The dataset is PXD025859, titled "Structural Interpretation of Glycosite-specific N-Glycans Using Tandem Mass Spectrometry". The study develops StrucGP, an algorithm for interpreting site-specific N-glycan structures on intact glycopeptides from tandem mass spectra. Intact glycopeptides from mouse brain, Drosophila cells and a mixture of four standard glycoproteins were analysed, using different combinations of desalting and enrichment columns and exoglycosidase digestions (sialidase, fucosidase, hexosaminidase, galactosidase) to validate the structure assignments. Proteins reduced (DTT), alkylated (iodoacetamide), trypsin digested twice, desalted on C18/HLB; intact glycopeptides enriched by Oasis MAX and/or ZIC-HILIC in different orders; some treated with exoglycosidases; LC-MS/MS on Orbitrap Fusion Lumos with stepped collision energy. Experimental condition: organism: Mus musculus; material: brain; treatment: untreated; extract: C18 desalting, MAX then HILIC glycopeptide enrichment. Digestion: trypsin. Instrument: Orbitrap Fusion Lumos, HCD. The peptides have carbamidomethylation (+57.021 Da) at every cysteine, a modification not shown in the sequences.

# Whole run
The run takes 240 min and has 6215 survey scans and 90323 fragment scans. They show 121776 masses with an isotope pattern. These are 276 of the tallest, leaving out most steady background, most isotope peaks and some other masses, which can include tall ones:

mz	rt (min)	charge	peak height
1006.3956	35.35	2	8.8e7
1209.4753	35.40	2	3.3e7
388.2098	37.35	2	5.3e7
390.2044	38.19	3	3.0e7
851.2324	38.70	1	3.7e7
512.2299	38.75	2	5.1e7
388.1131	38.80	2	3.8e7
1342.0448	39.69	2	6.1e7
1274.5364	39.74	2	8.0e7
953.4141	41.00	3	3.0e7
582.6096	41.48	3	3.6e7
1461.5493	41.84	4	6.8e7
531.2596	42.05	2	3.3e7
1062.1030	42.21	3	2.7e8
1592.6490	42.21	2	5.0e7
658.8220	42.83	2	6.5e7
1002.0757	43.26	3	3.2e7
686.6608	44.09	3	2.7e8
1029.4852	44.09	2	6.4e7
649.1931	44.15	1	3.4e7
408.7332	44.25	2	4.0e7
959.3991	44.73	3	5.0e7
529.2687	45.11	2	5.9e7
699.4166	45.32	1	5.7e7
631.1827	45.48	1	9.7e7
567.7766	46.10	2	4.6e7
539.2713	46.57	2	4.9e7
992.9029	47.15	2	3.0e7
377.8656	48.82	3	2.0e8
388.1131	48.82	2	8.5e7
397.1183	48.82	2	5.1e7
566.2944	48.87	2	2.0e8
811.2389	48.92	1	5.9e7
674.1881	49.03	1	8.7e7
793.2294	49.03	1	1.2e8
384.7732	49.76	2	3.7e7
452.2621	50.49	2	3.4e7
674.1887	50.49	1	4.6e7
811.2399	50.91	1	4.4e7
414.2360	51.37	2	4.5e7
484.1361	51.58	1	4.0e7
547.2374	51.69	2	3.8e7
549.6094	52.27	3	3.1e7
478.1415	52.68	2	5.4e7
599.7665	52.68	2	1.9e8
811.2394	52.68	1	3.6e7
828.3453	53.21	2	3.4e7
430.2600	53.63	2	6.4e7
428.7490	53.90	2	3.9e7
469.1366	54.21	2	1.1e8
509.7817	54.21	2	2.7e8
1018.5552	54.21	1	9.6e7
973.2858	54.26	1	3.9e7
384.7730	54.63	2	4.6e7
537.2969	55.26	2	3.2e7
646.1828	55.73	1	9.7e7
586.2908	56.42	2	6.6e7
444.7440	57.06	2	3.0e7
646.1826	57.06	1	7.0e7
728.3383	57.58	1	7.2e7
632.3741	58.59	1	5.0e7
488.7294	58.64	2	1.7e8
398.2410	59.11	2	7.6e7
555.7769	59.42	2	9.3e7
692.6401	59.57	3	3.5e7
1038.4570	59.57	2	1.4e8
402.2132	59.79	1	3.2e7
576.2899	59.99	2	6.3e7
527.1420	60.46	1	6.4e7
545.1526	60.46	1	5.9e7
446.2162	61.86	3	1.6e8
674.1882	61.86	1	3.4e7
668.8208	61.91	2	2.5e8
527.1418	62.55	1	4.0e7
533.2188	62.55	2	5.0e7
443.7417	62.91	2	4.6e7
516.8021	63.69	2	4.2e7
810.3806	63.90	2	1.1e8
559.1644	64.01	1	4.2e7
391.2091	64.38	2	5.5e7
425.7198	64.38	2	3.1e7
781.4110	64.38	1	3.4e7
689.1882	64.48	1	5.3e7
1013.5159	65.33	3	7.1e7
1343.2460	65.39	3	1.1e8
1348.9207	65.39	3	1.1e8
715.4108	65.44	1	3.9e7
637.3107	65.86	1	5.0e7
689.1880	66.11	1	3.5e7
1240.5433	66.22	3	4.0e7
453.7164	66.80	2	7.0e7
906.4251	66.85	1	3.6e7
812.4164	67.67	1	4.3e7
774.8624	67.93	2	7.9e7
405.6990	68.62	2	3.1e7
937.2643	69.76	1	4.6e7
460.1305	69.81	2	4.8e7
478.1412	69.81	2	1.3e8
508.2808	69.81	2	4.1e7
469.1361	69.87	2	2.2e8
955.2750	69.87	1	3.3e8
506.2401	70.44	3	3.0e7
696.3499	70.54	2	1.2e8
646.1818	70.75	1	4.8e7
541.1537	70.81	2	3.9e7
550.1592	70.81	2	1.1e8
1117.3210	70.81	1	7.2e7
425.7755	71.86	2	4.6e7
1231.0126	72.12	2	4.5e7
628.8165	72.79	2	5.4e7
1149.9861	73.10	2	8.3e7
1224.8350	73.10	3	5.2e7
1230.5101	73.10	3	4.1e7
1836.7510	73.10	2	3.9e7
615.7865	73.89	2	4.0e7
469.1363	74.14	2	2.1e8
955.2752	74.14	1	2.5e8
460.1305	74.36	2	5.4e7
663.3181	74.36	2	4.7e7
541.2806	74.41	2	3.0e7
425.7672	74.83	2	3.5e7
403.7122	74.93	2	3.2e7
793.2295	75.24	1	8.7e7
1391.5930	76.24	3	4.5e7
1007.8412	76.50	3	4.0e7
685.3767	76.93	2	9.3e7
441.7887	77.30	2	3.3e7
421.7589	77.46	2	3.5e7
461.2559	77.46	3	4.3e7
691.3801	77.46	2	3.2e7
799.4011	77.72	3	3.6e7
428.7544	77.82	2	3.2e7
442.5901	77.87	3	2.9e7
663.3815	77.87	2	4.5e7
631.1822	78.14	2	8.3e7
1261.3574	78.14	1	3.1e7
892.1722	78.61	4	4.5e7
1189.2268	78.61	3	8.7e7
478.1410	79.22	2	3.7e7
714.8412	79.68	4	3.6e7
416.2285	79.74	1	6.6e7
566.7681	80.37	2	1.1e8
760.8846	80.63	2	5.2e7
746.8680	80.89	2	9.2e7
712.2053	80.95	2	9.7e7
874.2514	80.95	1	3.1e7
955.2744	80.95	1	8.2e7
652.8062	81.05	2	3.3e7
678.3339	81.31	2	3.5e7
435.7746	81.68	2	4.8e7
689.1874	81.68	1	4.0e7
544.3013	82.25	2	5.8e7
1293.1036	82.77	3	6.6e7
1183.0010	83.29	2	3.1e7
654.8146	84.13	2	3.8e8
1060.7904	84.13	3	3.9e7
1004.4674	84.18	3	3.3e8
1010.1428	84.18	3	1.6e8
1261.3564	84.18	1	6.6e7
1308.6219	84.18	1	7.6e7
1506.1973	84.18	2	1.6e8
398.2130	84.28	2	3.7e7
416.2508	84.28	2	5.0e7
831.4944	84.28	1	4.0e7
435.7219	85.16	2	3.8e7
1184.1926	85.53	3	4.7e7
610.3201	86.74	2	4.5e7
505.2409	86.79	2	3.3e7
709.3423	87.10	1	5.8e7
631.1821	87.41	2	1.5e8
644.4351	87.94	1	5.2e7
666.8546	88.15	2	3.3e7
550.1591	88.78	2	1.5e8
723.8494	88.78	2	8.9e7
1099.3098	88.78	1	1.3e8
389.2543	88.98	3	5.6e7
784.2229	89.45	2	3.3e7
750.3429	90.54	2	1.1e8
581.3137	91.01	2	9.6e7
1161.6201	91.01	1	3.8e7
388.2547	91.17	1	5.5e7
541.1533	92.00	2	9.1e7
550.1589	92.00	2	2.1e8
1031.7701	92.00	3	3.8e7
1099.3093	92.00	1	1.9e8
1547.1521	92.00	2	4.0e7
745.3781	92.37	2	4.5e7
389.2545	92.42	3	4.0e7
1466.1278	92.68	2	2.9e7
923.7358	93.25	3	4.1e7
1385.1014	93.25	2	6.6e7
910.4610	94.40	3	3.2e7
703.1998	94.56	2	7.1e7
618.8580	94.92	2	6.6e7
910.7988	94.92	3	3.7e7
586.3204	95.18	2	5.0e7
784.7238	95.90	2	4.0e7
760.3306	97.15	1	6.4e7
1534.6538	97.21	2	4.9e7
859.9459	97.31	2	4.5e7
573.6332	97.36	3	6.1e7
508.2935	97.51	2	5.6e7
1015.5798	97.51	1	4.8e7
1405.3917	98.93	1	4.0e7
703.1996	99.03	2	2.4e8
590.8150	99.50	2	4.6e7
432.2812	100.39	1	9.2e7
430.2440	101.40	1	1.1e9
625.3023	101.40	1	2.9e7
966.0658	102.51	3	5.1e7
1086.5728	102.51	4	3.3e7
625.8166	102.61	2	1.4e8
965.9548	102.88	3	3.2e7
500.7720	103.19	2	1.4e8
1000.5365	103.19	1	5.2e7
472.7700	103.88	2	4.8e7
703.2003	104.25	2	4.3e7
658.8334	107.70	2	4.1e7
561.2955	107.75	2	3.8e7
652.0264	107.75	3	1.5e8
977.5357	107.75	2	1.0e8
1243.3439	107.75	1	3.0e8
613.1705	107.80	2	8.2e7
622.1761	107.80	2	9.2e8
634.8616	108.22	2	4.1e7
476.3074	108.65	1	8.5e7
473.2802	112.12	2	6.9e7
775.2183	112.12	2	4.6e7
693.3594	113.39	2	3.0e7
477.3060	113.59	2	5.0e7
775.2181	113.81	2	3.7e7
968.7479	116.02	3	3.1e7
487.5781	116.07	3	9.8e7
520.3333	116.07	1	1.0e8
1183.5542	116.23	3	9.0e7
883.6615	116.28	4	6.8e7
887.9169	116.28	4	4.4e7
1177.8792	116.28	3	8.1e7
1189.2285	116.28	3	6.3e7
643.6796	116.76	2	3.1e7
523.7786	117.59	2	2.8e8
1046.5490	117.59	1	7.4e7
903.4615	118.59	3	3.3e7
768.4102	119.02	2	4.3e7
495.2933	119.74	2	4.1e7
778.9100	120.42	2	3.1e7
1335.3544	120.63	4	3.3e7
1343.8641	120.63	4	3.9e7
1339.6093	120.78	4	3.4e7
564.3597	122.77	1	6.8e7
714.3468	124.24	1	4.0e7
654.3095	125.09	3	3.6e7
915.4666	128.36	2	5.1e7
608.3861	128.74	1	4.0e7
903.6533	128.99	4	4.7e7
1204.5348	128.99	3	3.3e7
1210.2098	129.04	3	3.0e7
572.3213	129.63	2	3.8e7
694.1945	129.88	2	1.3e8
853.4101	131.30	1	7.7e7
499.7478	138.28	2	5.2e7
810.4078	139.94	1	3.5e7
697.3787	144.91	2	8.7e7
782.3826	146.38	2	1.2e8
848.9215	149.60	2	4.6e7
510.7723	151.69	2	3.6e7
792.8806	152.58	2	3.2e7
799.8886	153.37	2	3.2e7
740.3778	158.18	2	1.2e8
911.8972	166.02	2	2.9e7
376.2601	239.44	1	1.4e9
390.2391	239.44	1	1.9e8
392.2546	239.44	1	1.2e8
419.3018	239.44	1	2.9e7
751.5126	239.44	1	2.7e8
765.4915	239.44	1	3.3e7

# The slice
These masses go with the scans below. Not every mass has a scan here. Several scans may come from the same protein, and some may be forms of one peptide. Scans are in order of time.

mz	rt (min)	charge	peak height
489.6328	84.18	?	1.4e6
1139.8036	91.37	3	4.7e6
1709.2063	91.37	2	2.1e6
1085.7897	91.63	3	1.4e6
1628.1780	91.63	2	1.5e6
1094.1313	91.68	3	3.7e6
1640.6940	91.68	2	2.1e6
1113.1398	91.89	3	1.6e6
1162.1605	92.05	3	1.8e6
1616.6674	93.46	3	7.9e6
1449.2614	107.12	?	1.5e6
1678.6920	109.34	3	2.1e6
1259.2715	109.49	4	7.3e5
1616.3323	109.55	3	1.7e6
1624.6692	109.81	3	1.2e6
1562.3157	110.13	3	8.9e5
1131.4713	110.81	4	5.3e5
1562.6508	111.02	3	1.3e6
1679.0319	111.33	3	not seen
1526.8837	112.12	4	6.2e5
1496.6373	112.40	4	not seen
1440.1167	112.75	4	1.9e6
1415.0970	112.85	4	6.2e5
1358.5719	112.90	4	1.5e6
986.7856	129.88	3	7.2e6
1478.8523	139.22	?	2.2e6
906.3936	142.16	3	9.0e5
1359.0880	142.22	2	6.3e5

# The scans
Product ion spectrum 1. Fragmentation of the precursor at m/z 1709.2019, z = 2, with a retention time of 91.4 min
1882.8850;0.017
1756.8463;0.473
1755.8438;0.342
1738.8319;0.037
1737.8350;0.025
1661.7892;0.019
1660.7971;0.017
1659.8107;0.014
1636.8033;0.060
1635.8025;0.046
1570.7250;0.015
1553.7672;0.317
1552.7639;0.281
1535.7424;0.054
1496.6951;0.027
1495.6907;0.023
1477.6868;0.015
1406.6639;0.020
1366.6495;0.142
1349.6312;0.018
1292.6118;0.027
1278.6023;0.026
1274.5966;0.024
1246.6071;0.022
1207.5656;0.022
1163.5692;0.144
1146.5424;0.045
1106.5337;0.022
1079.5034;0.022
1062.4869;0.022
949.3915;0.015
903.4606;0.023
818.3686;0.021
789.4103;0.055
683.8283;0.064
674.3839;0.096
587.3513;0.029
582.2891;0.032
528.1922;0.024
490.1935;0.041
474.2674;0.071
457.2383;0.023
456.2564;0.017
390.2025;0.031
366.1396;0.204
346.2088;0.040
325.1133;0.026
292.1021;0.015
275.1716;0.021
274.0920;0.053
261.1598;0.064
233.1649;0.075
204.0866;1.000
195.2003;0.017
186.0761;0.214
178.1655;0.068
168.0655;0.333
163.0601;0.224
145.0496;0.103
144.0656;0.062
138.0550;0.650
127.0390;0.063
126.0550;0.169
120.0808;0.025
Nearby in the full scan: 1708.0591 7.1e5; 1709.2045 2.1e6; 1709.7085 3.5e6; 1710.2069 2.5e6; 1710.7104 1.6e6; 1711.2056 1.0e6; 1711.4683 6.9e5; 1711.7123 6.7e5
Rank 1: FLEPYNDSIQAQK, glycosylated (about 1865 Da of glycan, composition uncertain) - highly likely
From: Sodium/potassium-transporting ATPase subunit beta-2 (Atp1b2, P14231)
Fragment matches: 120.0808 [imm(F)], 138.0550 [ox HexNAc fragment], 144.0656 [ox HexNAc fragment], 168.0655 [ox HexNAc-2H2O], 186.0761 [ox HexNAc-H2O], 204.0866 [ox HexNAc], 233.1649 [a2], 261.1598 [b2], 275.1716 [y2], 346.2088 [y3], 366.1396 [ox HexHexNAc], 390.2025 [b3], 456.2564 [y4-H2O], 457.2383 [y4-NH3], 474.2674 [y4], 490.1935 [int. PYND], 528.1922 [ox Hex2HexNAc], 582.2891 [y10++], 587.3513 [y5], 674.3839 [y6], 789.4103 [y7], 903.4606 [y8], 949.3915 [b8-NH3], 1062.4869 [b9-NH3], 1079.5034 [b9], 1146.5424 [y10-NH3], 1163.5692 [y10], 1207.5656 [b10], 1274.5966 [y11-H2O], 1278.6023 [b11], 1292.6118 [y11], 1406.6639 [b12], 1552.7639 [Y0], 1553.7672 [Y0 13C], 1755.8438 [Y1], 1756.8463 [Y1 13C]

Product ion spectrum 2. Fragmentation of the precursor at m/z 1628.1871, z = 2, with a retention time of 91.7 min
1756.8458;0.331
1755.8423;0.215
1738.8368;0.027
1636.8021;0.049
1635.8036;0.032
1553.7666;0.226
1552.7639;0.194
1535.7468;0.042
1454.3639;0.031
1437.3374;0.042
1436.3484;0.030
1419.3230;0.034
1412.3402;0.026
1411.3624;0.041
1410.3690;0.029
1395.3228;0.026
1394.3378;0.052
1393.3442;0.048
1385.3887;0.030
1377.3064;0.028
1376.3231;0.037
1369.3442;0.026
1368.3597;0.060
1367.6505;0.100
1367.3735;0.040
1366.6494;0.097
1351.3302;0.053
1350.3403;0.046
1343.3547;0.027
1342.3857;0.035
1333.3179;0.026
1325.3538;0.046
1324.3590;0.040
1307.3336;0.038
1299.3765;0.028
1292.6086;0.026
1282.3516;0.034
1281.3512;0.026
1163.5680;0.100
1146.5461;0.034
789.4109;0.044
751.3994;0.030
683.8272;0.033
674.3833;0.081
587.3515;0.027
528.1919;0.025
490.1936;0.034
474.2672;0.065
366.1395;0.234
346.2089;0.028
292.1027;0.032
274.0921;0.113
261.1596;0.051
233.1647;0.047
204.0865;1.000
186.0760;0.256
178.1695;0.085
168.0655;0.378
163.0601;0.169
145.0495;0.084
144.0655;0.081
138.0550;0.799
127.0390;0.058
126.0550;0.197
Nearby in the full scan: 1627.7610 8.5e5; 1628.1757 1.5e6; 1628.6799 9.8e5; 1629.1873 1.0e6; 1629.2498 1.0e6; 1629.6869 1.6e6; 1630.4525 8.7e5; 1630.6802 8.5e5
Rank 1: FLEPYNDSIQAQK with an N-glycan of about 1703 Da, composition not settled - highly likely
From: Sodium/potassium-transporting ATPase subunit beta-2 (Atp1b2, P14231)
Fragment matches: 138.0550 [ox HexNAc fragment], 144.0655 [ox HexNAc fragment], 168.0655 [ox HexNAc-2H2O], 186.0760 [ox HexNAc-H2O], 204.0865 [ox HexNAc], 233.1647 [a2], 261.1596 [b2], 346.2089 [y3], 366.1395 [ox HexHexNAc], 474.2672 [y4], 490.1936 [int. PYND], 528.1919 [ox Hex2HexNAc], 587.3515 [y5], 674.3833 [y6], 789.4109 [y7], 1146.5461 [y10-NH3], 1163.5680 [y10], 1292.6086 [y11], 1552.7639 [Y0], 1553.7666 [Y0 13C], 1755.8423 [Y1], 1756.8458 [Y1 13C]

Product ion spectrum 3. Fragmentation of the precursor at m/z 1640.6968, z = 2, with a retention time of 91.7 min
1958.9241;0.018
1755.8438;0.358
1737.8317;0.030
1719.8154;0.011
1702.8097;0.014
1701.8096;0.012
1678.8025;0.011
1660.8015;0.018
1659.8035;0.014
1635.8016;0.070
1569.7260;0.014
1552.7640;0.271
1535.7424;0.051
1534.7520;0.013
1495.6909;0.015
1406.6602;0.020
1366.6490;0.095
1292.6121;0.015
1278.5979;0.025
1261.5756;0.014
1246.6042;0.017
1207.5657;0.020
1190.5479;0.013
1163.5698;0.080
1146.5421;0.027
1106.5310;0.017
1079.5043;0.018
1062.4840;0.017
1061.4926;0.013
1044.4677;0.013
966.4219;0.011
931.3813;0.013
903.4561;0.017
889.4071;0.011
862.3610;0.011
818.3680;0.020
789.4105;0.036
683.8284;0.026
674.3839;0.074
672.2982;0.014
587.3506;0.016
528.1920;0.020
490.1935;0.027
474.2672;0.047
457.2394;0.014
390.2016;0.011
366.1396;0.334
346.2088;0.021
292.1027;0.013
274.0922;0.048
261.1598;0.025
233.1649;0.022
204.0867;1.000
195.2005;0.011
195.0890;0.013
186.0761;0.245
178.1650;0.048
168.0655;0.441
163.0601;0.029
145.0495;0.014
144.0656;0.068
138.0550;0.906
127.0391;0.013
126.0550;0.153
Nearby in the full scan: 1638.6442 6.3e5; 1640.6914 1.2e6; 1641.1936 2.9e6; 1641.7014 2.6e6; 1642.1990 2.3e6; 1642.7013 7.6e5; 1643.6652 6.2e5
Rank 1: FLEPYNDSIQAQK plus an N-glycan near 1728 Da; its composition is open - highly likely
From: Sodium/potassium-transporting ATPase subunit beta-2 (Atp1b2, P14231)
Fragment matches: 138.0550 [ox HexNAc fragment], 144.0656 [ox HexNAc fragment], 168.0655 [ox HexNAc-2H2O], 186.0761 [ox HexNAc-H2O], 204.0867 [ox HexNAc], 233.1649 [a2], 261.1598 [b2], 346.2088 [y3], 366.1396 [ox HexHexNAc], 390.2016 [b3], 457.2394 [y4-NH3], 474.2672 [y4], 490.1935 [int. PYND], 528.1920 [ox Hex2HexNAc], 587.3506 [y5], 674.3839 [y6], 789.4105 [y7], 862.3610 [b7-NH3], 903.4561 [y8], 966.4219 [b8], 1061.4926 [b9-H2O], 1062.4840 [b9-NH3], 1079.5043 [b9], 1146.5421 [y10-NH3], 1163.5698 [y10], 1190.5479 [b10-NH3], 1207.5657 [b10], 1261.5756 [b11-NH3], 1278.5979 [b11], 1292.6121 [y11], 1406.6602 [b12], 1552.7640 [Y0], 1755.8438 [Y1], 1958.9241 [Y2]

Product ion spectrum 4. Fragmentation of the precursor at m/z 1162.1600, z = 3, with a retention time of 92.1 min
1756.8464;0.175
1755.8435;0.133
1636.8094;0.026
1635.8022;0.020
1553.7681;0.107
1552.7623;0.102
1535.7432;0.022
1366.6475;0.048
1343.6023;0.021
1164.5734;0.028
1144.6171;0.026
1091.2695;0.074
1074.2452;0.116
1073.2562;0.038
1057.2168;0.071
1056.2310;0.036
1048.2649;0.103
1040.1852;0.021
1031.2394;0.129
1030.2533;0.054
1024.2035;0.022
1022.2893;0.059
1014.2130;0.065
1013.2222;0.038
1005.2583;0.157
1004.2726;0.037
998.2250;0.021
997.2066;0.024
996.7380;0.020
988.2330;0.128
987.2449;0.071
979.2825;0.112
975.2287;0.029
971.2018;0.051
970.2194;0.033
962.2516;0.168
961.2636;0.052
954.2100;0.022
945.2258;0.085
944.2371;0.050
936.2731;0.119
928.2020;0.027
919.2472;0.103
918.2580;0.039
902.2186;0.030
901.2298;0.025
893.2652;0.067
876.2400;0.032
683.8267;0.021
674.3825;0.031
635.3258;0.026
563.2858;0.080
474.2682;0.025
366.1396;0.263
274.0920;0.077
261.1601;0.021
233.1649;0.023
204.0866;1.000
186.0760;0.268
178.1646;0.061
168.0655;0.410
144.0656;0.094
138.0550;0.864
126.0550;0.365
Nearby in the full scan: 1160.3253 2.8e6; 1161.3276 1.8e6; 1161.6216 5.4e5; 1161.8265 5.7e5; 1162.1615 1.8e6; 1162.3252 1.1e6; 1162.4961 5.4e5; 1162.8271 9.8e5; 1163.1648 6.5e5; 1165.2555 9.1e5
Rank 1: FLEPYNDSIQAQK carrying about 1931 Da of N-glycan of unsettled composition, taking the precursor as the M+1 isotope peak - highly likely
From: Sodium/potassium-transporting ATPase subunit beta-2 (Atp1b2, P14231)
Fragment matches: 138.0550 [ox HexNAc fragment], 144.0656 [ox HexNAc fragment], 168.0655 [ox HexNAc-2H2O], 186.0760 [ox HexNAc-H2O], 204.0866 [ox HexNAc], 233.1649 [a2], 261.1601 [b2], 366.1396 [ox HexHexNAc], 474.2682 [y4], 674.3825 [y6], 1552.7623 [Y0], 1553.7681 [Y0 13C], 1755.8435 [Y1], 1756.8464 [Y1 13C]

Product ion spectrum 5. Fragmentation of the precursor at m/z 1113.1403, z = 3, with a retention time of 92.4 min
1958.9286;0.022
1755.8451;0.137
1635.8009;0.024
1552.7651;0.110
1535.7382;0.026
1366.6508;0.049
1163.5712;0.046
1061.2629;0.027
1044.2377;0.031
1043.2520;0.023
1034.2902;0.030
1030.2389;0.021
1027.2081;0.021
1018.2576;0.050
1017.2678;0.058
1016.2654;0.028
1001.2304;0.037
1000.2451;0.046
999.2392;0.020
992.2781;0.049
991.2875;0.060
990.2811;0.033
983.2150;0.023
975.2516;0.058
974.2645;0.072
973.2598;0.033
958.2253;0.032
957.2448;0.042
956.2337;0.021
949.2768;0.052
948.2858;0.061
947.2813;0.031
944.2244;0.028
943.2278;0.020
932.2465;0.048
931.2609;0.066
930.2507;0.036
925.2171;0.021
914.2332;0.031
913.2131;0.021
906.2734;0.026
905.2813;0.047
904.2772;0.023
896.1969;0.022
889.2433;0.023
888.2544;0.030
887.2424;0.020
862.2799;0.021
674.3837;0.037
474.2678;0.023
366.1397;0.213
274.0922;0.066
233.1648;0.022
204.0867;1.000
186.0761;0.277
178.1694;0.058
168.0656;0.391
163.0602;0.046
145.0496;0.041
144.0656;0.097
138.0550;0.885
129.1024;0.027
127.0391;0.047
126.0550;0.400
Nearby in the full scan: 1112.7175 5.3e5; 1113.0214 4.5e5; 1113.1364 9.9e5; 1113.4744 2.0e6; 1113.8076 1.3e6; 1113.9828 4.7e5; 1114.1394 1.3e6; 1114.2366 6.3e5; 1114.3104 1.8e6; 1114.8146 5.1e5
Rank 1: FLEPYNDSIQAQK carrying about 1785 Da of N-glycan of unsettled composition - highly likely
From: Sodium/potassium-transporting ATPase subunit beta-2 (Atp1b2, P14231)
Fragment matches: 129.1024 [y1-H2O], 138.0550 [ox HexNAc fragment], 144.0656 [ox HexNAc fragment], 168.0656 [ox HexNAc-2H2O], 186.0761 [ox HexNAc-H2O], 204.0867 [ox HexNAc], 233.1648 [a2], 366.1397 [ox HexHexNAc], 474.2678 [y4], 674.3837 [y6], 1163.5712 [y10], 1552.7651 [Y0], 1755.8451 [Y1], 1958.9286 [Y2]

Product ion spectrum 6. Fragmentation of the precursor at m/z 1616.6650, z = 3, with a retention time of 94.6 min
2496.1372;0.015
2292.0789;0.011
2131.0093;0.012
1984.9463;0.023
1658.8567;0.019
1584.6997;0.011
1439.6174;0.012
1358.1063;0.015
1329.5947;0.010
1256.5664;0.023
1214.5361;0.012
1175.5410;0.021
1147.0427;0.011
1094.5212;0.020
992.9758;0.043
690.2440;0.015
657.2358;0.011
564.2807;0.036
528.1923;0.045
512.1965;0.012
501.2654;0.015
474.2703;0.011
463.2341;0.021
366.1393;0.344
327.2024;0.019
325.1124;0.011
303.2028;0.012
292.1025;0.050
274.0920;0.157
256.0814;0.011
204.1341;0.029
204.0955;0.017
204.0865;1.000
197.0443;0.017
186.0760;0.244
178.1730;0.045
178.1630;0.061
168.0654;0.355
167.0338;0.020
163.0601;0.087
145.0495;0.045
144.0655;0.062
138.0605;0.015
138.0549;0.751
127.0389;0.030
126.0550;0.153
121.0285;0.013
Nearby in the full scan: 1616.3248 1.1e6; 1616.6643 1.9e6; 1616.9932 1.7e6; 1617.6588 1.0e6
Rank 1: no peptide assigned

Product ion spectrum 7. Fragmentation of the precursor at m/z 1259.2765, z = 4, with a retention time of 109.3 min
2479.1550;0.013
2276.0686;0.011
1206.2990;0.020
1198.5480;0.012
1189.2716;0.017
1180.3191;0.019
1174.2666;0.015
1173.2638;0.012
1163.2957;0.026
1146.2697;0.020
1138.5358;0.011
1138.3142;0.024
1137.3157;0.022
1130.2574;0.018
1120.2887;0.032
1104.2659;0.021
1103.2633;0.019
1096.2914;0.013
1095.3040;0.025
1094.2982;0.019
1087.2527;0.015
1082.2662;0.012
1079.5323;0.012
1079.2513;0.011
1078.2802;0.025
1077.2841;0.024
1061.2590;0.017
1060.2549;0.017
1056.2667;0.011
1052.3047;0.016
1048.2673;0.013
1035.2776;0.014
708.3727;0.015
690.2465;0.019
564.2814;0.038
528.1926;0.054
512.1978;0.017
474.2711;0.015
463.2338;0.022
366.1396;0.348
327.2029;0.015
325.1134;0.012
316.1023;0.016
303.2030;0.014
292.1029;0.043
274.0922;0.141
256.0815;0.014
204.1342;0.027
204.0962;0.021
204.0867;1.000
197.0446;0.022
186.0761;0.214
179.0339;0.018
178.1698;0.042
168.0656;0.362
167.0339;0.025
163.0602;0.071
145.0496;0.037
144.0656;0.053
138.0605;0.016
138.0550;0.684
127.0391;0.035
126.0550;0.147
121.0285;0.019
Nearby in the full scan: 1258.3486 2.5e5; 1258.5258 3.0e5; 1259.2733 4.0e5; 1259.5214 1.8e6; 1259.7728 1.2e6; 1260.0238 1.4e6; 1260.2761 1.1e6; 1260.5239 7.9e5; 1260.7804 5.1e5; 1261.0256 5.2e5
Rank 1: unassigned

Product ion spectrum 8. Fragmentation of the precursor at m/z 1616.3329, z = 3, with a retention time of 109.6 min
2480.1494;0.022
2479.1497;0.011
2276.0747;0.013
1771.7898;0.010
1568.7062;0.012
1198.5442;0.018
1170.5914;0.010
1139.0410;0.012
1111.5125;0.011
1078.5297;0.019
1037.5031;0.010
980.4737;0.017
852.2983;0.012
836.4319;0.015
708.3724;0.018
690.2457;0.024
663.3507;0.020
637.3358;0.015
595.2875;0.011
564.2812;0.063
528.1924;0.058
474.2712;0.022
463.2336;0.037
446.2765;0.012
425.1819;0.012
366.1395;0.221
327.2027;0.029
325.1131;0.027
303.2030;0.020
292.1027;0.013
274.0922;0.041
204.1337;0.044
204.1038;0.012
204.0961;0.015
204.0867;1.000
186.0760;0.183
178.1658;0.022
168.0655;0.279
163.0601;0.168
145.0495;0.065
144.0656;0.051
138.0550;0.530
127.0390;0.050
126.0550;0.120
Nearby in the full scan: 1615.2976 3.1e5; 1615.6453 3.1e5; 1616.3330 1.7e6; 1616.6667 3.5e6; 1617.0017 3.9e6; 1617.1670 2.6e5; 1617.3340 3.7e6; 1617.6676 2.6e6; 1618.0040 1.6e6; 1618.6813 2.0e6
Rank 1: not identified

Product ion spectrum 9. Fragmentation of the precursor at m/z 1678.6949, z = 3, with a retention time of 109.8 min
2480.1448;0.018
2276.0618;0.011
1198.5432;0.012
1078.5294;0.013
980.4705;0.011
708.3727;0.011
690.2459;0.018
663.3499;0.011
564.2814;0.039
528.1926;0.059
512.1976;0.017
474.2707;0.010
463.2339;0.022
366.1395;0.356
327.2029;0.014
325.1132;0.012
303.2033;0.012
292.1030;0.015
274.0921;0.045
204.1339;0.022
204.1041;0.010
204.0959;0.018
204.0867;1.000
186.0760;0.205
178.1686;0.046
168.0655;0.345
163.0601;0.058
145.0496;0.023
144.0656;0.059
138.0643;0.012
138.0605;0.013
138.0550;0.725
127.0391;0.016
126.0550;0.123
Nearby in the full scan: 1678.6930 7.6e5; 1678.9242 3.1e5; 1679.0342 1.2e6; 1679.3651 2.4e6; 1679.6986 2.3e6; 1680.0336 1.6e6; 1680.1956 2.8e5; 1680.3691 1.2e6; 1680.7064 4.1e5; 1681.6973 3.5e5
Rank 1: unidentified

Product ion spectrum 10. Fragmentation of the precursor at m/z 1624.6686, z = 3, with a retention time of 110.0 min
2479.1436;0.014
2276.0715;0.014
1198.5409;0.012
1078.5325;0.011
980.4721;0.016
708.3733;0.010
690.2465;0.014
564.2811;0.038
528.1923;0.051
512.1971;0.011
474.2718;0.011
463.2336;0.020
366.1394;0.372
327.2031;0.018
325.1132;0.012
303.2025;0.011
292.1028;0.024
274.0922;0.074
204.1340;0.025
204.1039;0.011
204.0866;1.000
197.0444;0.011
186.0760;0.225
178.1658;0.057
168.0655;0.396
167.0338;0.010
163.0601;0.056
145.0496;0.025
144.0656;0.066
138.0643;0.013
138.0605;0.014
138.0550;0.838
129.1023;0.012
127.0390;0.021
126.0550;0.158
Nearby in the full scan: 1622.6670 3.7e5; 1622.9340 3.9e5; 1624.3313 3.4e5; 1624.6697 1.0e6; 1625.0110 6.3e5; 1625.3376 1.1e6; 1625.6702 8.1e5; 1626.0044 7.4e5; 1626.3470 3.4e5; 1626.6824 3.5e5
Rank 1: none found

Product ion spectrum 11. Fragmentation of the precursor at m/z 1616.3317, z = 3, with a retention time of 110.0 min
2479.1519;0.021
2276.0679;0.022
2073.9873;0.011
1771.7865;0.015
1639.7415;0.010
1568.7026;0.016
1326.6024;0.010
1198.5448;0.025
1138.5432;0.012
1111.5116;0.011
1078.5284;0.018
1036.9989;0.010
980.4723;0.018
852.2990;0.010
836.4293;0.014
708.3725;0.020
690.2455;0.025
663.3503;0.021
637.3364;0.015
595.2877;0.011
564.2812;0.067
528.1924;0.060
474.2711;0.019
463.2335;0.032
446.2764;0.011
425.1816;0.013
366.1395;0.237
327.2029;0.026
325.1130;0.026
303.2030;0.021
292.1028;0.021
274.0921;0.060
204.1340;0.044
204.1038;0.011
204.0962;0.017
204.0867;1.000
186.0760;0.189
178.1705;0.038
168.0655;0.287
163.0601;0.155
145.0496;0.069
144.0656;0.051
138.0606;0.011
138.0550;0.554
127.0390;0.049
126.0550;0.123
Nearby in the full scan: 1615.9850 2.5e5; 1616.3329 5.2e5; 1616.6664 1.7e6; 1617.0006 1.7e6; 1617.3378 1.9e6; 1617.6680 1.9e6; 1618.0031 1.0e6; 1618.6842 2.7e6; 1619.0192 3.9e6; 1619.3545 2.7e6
Rank 1: unassigned

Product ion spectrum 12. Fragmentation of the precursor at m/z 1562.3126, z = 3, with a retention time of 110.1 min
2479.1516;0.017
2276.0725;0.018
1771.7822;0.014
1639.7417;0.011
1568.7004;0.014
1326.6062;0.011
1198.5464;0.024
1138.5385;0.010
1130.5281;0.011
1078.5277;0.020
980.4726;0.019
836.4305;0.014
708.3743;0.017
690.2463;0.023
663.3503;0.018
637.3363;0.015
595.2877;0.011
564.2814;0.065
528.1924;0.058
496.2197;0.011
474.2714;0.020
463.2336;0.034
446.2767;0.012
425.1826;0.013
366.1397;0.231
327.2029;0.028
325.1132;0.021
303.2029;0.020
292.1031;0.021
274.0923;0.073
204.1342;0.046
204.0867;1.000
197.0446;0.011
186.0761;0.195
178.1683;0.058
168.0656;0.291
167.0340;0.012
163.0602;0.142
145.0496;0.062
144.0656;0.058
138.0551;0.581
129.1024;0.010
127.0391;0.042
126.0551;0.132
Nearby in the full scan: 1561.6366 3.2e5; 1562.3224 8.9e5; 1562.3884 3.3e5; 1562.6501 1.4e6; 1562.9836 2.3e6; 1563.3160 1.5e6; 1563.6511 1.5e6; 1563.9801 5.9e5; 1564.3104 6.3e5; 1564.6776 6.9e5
Rank 1: unknown

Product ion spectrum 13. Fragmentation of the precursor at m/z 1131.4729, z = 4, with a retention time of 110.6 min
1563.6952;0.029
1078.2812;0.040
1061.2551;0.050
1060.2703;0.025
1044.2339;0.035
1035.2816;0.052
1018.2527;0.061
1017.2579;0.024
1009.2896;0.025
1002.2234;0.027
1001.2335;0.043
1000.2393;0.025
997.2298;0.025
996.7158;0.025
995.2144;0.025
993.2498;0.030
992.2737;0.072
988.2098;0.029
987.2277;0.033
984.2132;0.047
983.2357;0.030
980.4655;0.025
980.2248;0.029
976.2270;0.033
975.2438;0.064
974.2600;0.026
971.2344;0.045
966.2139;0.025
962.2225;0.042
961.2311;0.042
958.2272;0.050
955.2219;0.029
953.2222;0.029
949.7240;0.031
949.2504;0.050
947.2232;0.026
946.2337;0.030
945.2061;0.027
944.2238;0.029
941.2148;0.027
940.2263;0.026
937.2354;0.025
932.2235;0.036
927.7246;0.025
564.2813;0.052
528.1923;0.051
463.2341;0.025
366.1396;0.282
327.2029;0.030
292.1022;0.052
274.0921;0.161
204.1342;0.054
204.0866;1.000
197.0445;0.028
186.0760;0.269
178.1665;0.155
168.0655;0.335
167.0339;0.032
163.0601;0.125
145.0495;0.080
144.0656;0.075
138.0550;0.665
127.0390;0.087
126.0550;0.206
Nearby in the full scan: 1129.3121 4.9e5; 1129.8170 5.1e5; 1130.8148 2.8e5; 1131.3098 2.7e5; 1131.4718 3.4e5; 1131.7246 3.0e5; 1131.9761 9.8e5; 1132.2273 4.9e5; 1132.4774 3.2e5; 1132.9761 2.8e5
Rank 1: unknown

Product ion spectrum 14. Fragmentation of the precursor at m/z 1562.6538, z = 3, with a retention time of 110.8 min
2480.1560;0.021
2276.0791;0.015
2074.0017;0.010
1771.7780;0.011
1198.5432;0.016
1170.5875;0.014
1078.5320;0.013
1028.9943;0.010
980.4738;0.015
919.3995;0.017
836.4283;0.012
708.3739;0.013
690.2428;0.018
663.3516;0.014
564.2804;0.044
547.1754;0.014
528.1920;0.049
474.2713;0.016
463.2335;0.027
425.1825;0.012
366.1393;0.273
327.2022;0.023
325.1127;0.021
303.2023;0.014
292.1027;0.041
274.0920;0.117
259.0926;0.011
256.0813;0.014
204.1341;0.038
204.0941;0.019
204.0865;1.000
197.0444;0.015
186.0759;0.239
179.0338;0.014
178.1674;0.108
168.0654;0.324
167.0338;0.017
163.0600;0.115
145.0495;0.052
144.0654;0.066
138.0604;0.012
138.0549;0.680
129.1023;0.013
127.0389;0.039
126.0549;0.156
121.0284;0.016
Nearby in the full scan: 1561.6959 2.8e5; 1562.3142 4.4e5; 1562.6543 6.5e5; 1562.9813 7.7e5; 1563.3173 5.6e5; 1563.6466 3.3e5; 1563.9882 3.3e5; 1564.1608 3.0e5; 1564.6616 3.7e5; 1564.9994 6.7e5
Rank 1: unknown

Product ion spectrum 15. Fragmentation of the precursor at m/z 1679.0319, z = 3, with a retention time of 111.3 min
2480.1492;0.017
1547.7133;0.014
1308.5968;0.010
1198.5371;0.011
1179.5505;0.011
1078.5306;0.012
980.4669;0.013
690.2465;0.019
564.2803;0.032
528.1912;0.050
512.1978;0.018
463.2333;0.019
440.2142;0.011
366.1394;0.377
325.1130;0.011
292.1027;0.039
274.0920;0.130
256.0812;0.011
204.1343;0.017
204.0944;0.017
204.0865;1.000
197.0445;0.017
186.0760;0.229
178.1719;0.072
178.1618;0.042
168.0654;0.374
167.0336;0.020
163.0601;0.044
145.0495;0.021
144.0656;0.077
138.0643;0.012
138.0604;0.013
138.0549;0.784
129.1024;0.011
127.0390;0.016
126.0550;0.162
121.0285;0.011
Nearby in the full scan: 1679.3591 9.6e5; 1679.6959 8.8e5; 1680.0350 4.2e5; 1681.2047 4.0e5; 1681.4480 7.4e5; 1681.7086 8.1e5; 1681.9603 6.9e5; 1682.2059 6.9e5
Rank 1: not identified

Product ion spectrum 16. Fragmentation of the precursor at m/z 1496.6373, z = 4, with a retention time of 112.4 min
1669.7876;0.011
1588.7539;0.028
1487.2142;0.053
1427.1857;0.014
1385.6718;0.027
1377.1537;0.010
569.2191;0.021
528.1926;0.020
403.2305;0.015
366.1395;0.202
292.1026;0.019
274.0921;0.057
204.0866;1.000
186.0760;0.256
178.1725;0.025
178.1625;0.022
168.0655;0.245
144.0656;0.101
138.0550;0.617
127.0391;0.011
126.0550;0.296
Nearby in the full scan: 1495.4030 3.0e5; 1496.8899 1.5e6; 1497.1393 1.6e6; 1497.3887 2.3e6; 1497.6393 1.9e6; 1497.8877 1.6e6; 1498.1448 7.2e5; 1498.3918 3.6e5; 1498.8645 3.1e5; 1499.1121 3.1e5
Rank 1: no peptide assigned

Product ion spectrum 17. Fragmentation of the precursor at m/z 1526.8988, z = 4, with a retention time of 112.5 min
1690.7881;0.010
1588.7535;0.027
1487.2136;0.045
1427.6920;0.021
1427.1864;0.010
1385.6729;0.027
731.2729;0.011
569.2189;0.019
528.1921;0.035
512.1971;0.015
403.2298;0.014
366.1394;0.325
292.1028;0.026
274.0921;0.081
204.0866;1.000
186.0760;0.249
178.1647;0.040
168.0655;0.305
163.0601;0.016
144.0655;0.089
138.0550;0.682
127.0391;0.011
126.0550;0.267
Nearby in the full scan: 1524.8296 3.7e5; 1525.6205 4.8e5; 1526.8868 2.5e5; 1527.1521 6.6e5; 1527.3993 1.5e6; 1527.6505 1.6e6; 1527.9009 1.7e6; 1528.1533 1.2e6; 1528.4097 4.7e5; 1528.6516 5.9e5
Rank 1: unknown

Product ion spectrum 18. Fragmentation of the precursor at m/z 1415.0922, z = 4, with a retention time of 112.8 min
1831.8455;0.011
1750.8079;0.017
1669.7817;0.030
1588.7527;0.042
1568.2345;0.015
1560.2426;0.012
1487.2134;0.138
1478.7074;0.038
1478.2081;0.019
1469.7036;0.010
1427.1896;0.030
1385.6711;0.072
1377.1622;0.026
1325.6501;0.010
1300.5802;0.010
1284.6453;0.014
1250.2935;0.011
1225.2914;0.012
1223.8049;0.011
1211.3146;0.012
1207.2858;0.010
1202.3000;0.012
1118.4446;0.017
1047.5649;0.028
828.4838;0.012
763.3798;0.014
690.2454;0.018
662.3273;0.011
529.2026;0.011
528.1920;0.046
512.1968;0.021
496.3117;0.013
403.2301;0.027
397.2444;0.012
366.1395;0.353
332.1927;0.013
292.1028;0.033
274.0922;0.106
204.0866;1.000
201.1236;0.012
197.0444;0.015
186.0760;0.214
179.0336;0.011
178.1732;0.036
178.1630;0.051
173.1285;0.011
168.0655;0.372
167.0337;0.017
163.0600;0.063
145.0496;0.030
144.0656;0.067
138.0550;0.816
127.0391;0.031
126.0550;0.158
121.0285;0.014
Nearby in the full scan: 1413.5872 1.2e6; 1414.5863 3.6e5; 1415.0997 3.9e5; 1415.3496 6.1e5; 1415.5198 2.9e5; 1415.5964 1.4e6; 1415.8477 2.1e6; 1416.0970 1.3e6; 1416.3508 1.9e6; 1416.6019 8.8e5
Rank 1: SILTVTNVTQEHFGNYTCVAANK with an N-glycan of about 3090 Da, composition not settled - highly likely
From: Neuronal growth regulator 1 (Negr1, Q80Z24)
Fragment matches: 138.0550 [ox HexNAc fragment], 144.0656 [ox HexNAc fragment], 168.0655 [ox HexNAc-2H2O], 173.1285 [a2], 186.0760 [ox HexNAc-H2O], 201.1236 [b2], 204.0866 [ox HexNAc], 274.0922 [ox NeuAc-H2O], 292.1028 [ox NeuAc], 332.1927 [y3], 366.1395 [ox HexHexNAc], 397.2444 [b4-H2O], 403.2301 [y4], 496.3117 [b5-H2O], 512.1968 [ox HexHexNAcFuc], 528.1920 [ox Hex2HexNAc], 662.3273 [y6], 763.3798 [y7], 828.4838 [b8], 1385.6711 [Y1++], 1487.2134 [Y2++], 1560.2426 [Y2+Fuc++], 1568.2345 [Y3++]

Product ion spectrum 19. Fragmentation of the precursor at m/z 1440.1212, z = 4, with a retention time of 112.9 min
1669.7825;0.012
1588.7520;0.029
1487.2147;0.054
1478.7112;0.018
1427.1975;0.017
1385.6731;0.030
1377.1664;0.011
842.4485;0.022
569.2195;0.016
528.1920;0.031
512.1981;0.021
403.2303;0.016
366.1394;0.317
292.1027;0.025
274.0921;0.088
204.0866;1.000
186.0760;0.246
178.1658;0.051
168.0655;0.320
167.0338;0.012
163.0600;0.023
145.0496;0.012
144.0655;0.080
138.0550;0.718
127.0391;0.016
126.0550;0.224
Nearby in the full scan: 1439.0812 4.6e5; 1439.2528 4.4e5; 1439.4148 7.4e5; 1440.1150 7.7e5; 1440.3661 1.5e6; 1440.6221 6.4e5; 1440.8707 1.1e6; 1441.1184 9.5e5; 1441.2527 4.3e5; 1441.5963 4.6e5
Rank 1: not identified

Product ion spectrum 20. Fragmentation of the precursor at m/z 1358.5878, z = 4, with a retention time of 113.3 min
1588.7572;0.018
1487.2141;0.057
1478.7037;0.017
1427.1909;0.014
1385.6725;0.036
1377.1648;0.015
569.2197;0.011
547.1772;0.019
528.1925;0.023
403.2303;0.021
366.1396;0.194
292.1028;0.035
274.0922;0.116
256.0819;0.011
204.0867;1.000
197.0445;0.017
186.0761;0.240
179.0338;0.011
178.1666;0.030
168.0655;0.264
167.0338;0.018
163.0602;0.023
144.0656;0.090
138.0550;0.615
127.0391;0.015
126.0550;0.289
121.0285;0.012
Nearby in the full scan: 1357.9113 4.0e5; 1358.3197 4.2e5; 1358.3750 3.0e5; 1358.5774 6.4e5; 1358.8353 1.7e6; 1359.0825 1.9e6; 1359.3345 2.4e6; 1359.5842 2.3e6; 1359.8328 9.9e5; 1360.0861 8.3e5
Rank 1: no reliable match

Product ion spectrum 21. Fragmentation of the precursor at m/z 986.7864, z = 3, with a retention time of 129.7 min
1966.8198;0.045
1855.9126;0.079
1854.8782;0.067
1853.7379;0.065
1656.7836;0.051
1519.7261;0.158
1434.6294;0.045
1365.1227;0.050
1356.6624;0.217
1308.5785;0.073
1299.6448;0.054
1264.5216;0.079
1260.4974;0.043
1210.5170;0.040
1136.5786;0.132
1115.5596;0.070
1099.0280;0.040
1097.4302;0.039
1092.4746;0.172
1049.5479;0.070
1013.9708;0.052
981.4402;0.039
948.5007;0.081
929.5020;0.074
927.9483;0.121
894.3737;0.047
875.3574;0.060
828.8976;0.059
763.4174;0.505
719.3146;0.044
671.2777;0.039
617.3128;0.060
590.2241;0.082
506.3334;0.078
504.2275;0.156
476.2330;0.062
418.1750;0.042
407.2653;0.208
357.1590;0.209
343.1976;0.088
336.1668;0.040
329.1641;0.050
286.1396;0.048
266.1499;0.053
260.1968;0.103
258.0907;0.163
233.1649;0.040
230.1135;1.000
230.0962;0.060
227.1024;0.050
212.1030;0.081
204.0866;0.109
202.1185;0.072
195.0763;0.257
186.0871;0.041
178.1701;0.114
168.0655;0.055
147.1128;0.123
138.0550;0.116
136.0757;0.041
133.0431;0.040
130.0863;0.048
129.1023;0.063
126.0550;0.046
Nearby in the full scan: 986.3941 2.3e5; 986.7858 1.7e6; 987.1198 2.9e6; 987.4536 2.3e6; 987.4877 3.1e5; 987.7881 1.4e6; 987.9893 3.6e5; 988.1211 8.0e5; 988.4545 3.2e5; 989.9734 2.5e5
Rank 1: TQLGDCSGIGDPTHYGYSTGQPCVFIK - almost certain
From: Sodium/potassium-transporting ATPase subunit beta-2 (Atp1b2, P14231)
Fragment matches: 129.1023 [y1-H2O], 130.0863 [y1-NH3], 133.0431 [imm(C(cam))], 136.0757 [imm(Y)], 147.1128 [y1], 186.0871 [int. GQ], 202.1185 [a2], 212.1030 [b2-H2O], 230.0962 [int. PC-CO], 230.1135 [b2], 258.0907 [int. PC], 260.1968 [y2], 286.1396 [int. LGD], 336.1668 [int. PTH], 343.1976 [b3], 357.1590 [int. PCV], 407.2653 [y3], 418.1750 [int. CSGI], 504.2275 [int. PCVF], 506.3334 [y4], 617.3128 [int. PCVFI], 719.3146 [int. PTHYGY], 763.4174 [y6], 828.8976 [y14++], 927.9483 [y16++], 948.5007 [y8], 1013.9708 [y18++], 1049.5479 [y9], 1099.0280 [y20++], 1136.5786 [y10], 1299.6448 [y11], 1308.5785 [y24++], 1356.6624 [y12], 1365.1227 [y25++], 1519.7261 [y13], 1656.7836 [y14], 1854.8782 [y16]

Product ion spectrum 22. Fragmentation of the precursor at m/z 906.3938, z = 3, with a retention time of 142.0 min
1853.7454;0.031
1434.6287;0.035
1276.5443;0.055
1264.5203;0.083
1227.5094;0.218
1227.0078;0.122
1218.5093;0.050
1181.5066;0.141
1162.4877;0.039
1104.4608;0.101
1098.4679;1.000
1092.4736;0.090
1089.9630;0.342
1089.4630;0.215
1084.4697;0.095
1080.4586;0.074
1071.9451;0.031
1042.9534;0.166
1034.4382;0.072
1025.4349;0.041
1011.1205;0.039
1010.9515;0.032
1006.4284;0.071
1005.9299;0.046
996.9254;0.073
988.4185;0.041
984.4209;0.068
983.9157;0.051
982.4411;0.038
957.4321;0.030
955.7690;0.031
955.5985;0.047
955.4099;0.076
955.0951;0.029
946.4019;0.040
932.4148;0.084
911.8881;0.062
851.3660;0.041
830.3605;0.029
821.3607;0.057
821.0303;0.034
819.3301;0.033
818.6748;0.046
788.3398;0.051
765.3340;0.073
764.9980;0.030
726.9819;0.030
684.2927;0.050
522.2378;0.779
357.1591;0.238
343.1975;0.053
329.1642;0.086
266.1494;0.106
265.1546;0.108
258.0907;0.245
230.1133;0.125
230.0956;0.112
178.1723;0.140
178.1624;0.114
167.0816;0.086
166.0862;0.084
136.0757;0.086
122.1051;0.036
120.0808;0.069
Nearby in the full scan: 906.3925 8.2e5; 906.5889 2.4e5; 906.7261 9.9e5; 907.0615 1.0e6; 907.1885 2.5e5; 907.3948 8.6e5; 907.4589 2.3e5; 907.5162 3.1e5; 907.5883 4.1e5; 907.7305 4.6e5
Against scan 21, this peptide measures about 241.18 Da lighter. Recurring here: that scan's b2 and b3. Shifted by that mass: that scan's y3 to 166.0862 (y1 here), y4 to 265.1546 (y2 here), y6 to 522.2378 (y4 here).
Rank 1: TQLGDCSGIGDPTHYGYSTGQPCVF - almost certain
From: Sodium/potassium-transporting ATPase subunit beta-2 (Atp1b2, P14231)
Fragment matches: 120.0808 [imm(F)], 136.0757 [imm(Y)], 166.0862 [y1], 230.0956 [int. PC-CO], 230.1133 [b2], 258.0907 [int. PC], 265.1546 [y2], 343.1975 [b3], 357.1591 [int. PCV], 522.2378 [y4], 819.3301 [b8], 830.3605 [b16++], 911.8881 [b17++], 932.4148 [b9], 946.4019 [b18-H2O++], 955.4099 [b18++], 996.9254 [b19-H2O++], 1005.9299 [b19++], 1006.4284 [b19++ 13C], 1025.4349 [b20-H2O++], 1034.4382 [b20++], 1089.4630 [b21-H2O++], 1089.9630 [b21-NH3++], 1098.4679 [b21++], 1104.4608 [b11], 1227.0078 [b23++], 1227.5094 [b23++ 13C], 1276.5443 [b24++]

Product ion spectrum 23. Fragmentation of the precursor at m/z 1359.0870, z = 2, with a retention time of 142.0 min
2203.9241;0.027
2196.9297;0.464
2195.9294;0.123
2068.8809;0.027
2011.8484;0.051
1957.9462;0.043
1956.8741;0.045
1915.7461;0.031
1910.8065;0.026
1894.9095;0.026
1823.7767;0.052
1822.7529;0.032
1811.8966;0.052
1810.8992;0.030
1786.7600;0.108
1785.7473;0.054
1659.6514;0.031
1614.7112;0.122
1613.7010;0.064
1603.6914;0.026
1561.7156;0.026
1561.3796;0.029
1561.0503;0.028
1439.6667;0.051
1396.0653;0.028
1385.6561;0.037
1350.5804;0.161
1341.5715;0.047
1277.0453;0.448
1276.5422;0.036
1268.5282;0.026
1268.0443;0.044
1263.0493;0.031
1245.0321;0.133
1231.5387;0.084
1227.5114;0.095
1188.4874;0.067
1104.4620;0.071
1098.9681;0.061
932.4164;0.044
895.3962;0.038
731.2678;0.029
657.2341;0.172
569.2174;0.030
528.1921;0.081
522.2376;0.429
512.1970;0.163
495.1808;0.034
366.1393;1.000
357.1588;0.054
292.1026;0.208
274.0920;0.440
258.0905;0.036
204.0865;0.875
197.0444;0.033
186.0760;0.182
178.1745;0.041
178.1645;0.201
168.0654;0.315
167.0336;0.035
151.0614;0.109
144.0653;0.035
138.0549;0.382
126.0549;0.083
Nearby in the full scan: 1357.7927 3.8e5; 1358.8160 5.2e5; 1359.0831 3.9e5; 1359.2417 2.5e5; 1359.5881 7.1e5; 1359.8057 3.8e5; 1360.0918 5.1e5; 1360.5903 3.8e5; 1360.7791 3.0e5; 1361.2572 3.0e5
Same neutral mass as scan 22, in a different charge state and at about the same time. Shared peaks include that scan's b9, b11, b24++ and y4.
Rank 1: TQLGDCSGIGDPTHYGYSTGQPCVF - about even
From: Sodium/potassium-transporting ATPase subunit beta-2 (Atp1b2, P14231), if the peptide is right
Fragment matches: 522.2376 [y4], 895.3962 [y8], 932.4164 [b9], 1104.4620 [b11], 1276.5422 [b24++], 1350.5804 [parent-NH3++], 1613.7010 [y14], 1614.7112 [y14 13C], 1785.7473 [y16], 1786.7600 [y16 13C], 1822.7529 [b17], 2195.9294 [b21]

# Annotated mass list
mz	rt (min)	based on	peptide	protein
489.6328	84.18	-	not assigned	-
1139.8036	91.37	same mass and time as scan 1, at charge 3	FLEPYNDSIQAQK plus an N-glycan near 1865 Da; its composition is open	Atp1b2
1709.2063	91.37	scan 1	FLEPYNDSIQAQK, glycosylated (about 1865 Da of glycan, composition uncertain)	Atp1b2
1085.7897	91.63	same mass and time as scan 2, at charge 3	FLEPYNDSIQAQK plus an N-glycan near 1703 Da; its composition is open	Atp1b2
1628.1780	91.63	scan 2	FLEPYNDSIQAQK, glycosylated (about 1703 Da of glycan, composition uncertain)	Atp1b2
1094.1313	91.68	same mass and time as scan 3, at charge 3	FLEPYNDSIQAQK plus an N-glycan near 1728 Da; its composition is open	Atp1b2
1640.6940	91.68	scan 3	FLEPYNDSIQAQK with an N-glycan of about 1728 Da, composition not settled	Atp1b2
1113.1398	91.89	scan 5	FLEPYNDSIQAQK with an N-glycan of about 1785 Da, composition not settled	Atp1b2
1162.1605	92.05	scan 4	FLEPYNDSIQAQK plus an N-glycan near 1931 Da; its composition is open, taking the precursor as the M+1 isotope peak	Atp1b2
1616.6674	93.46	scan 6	not assigned	-
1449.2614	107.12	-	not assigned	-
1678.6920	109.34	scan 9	not assigned	-
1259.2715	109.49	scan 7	not assigned	-
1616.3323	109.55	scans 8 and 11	not assigned	-
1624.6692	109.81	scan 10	not assigned	-
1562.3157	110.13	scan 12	not assigned	-
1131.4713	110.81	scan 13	not assigned	-
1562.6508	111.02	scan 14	not assigned	-
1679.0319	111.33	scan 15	not assigned	-
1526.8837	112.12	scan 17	not assigned	-
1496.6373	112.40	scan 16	not assigned	-
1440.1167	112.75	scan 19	not assigned	-
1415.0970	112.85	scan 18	SILTVTNVTQEHFGNYTCVAANK carrying about 3090 Da of N-glycan of unsettled composition	Negr1
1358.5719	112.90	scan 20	not assigned	-
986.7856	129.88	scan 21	TQLGDCSGIGDPTHYGYSTGQPCVFIK	Atp1b2
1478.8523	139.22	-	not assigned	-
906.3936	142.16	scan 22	TQLGDCSGIGDPTHYGYSTGQPCVF	Atp1b2
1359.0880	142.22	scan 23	TQLGDCSGIGDPTHYGYSTGQPCVF (uncertain)	Atp1b2, if the peptide is right

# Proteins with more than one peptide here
- Scans 1, 2, 3, 4, 5, 21 and 22: 3 peptides of Sodium/potassium-transporting ATPase subunit beta-2 (Atp1b2, P14231). These scans cover residues 113-125 and 155-181 of its 290 residues. Scan 23 may belong here too.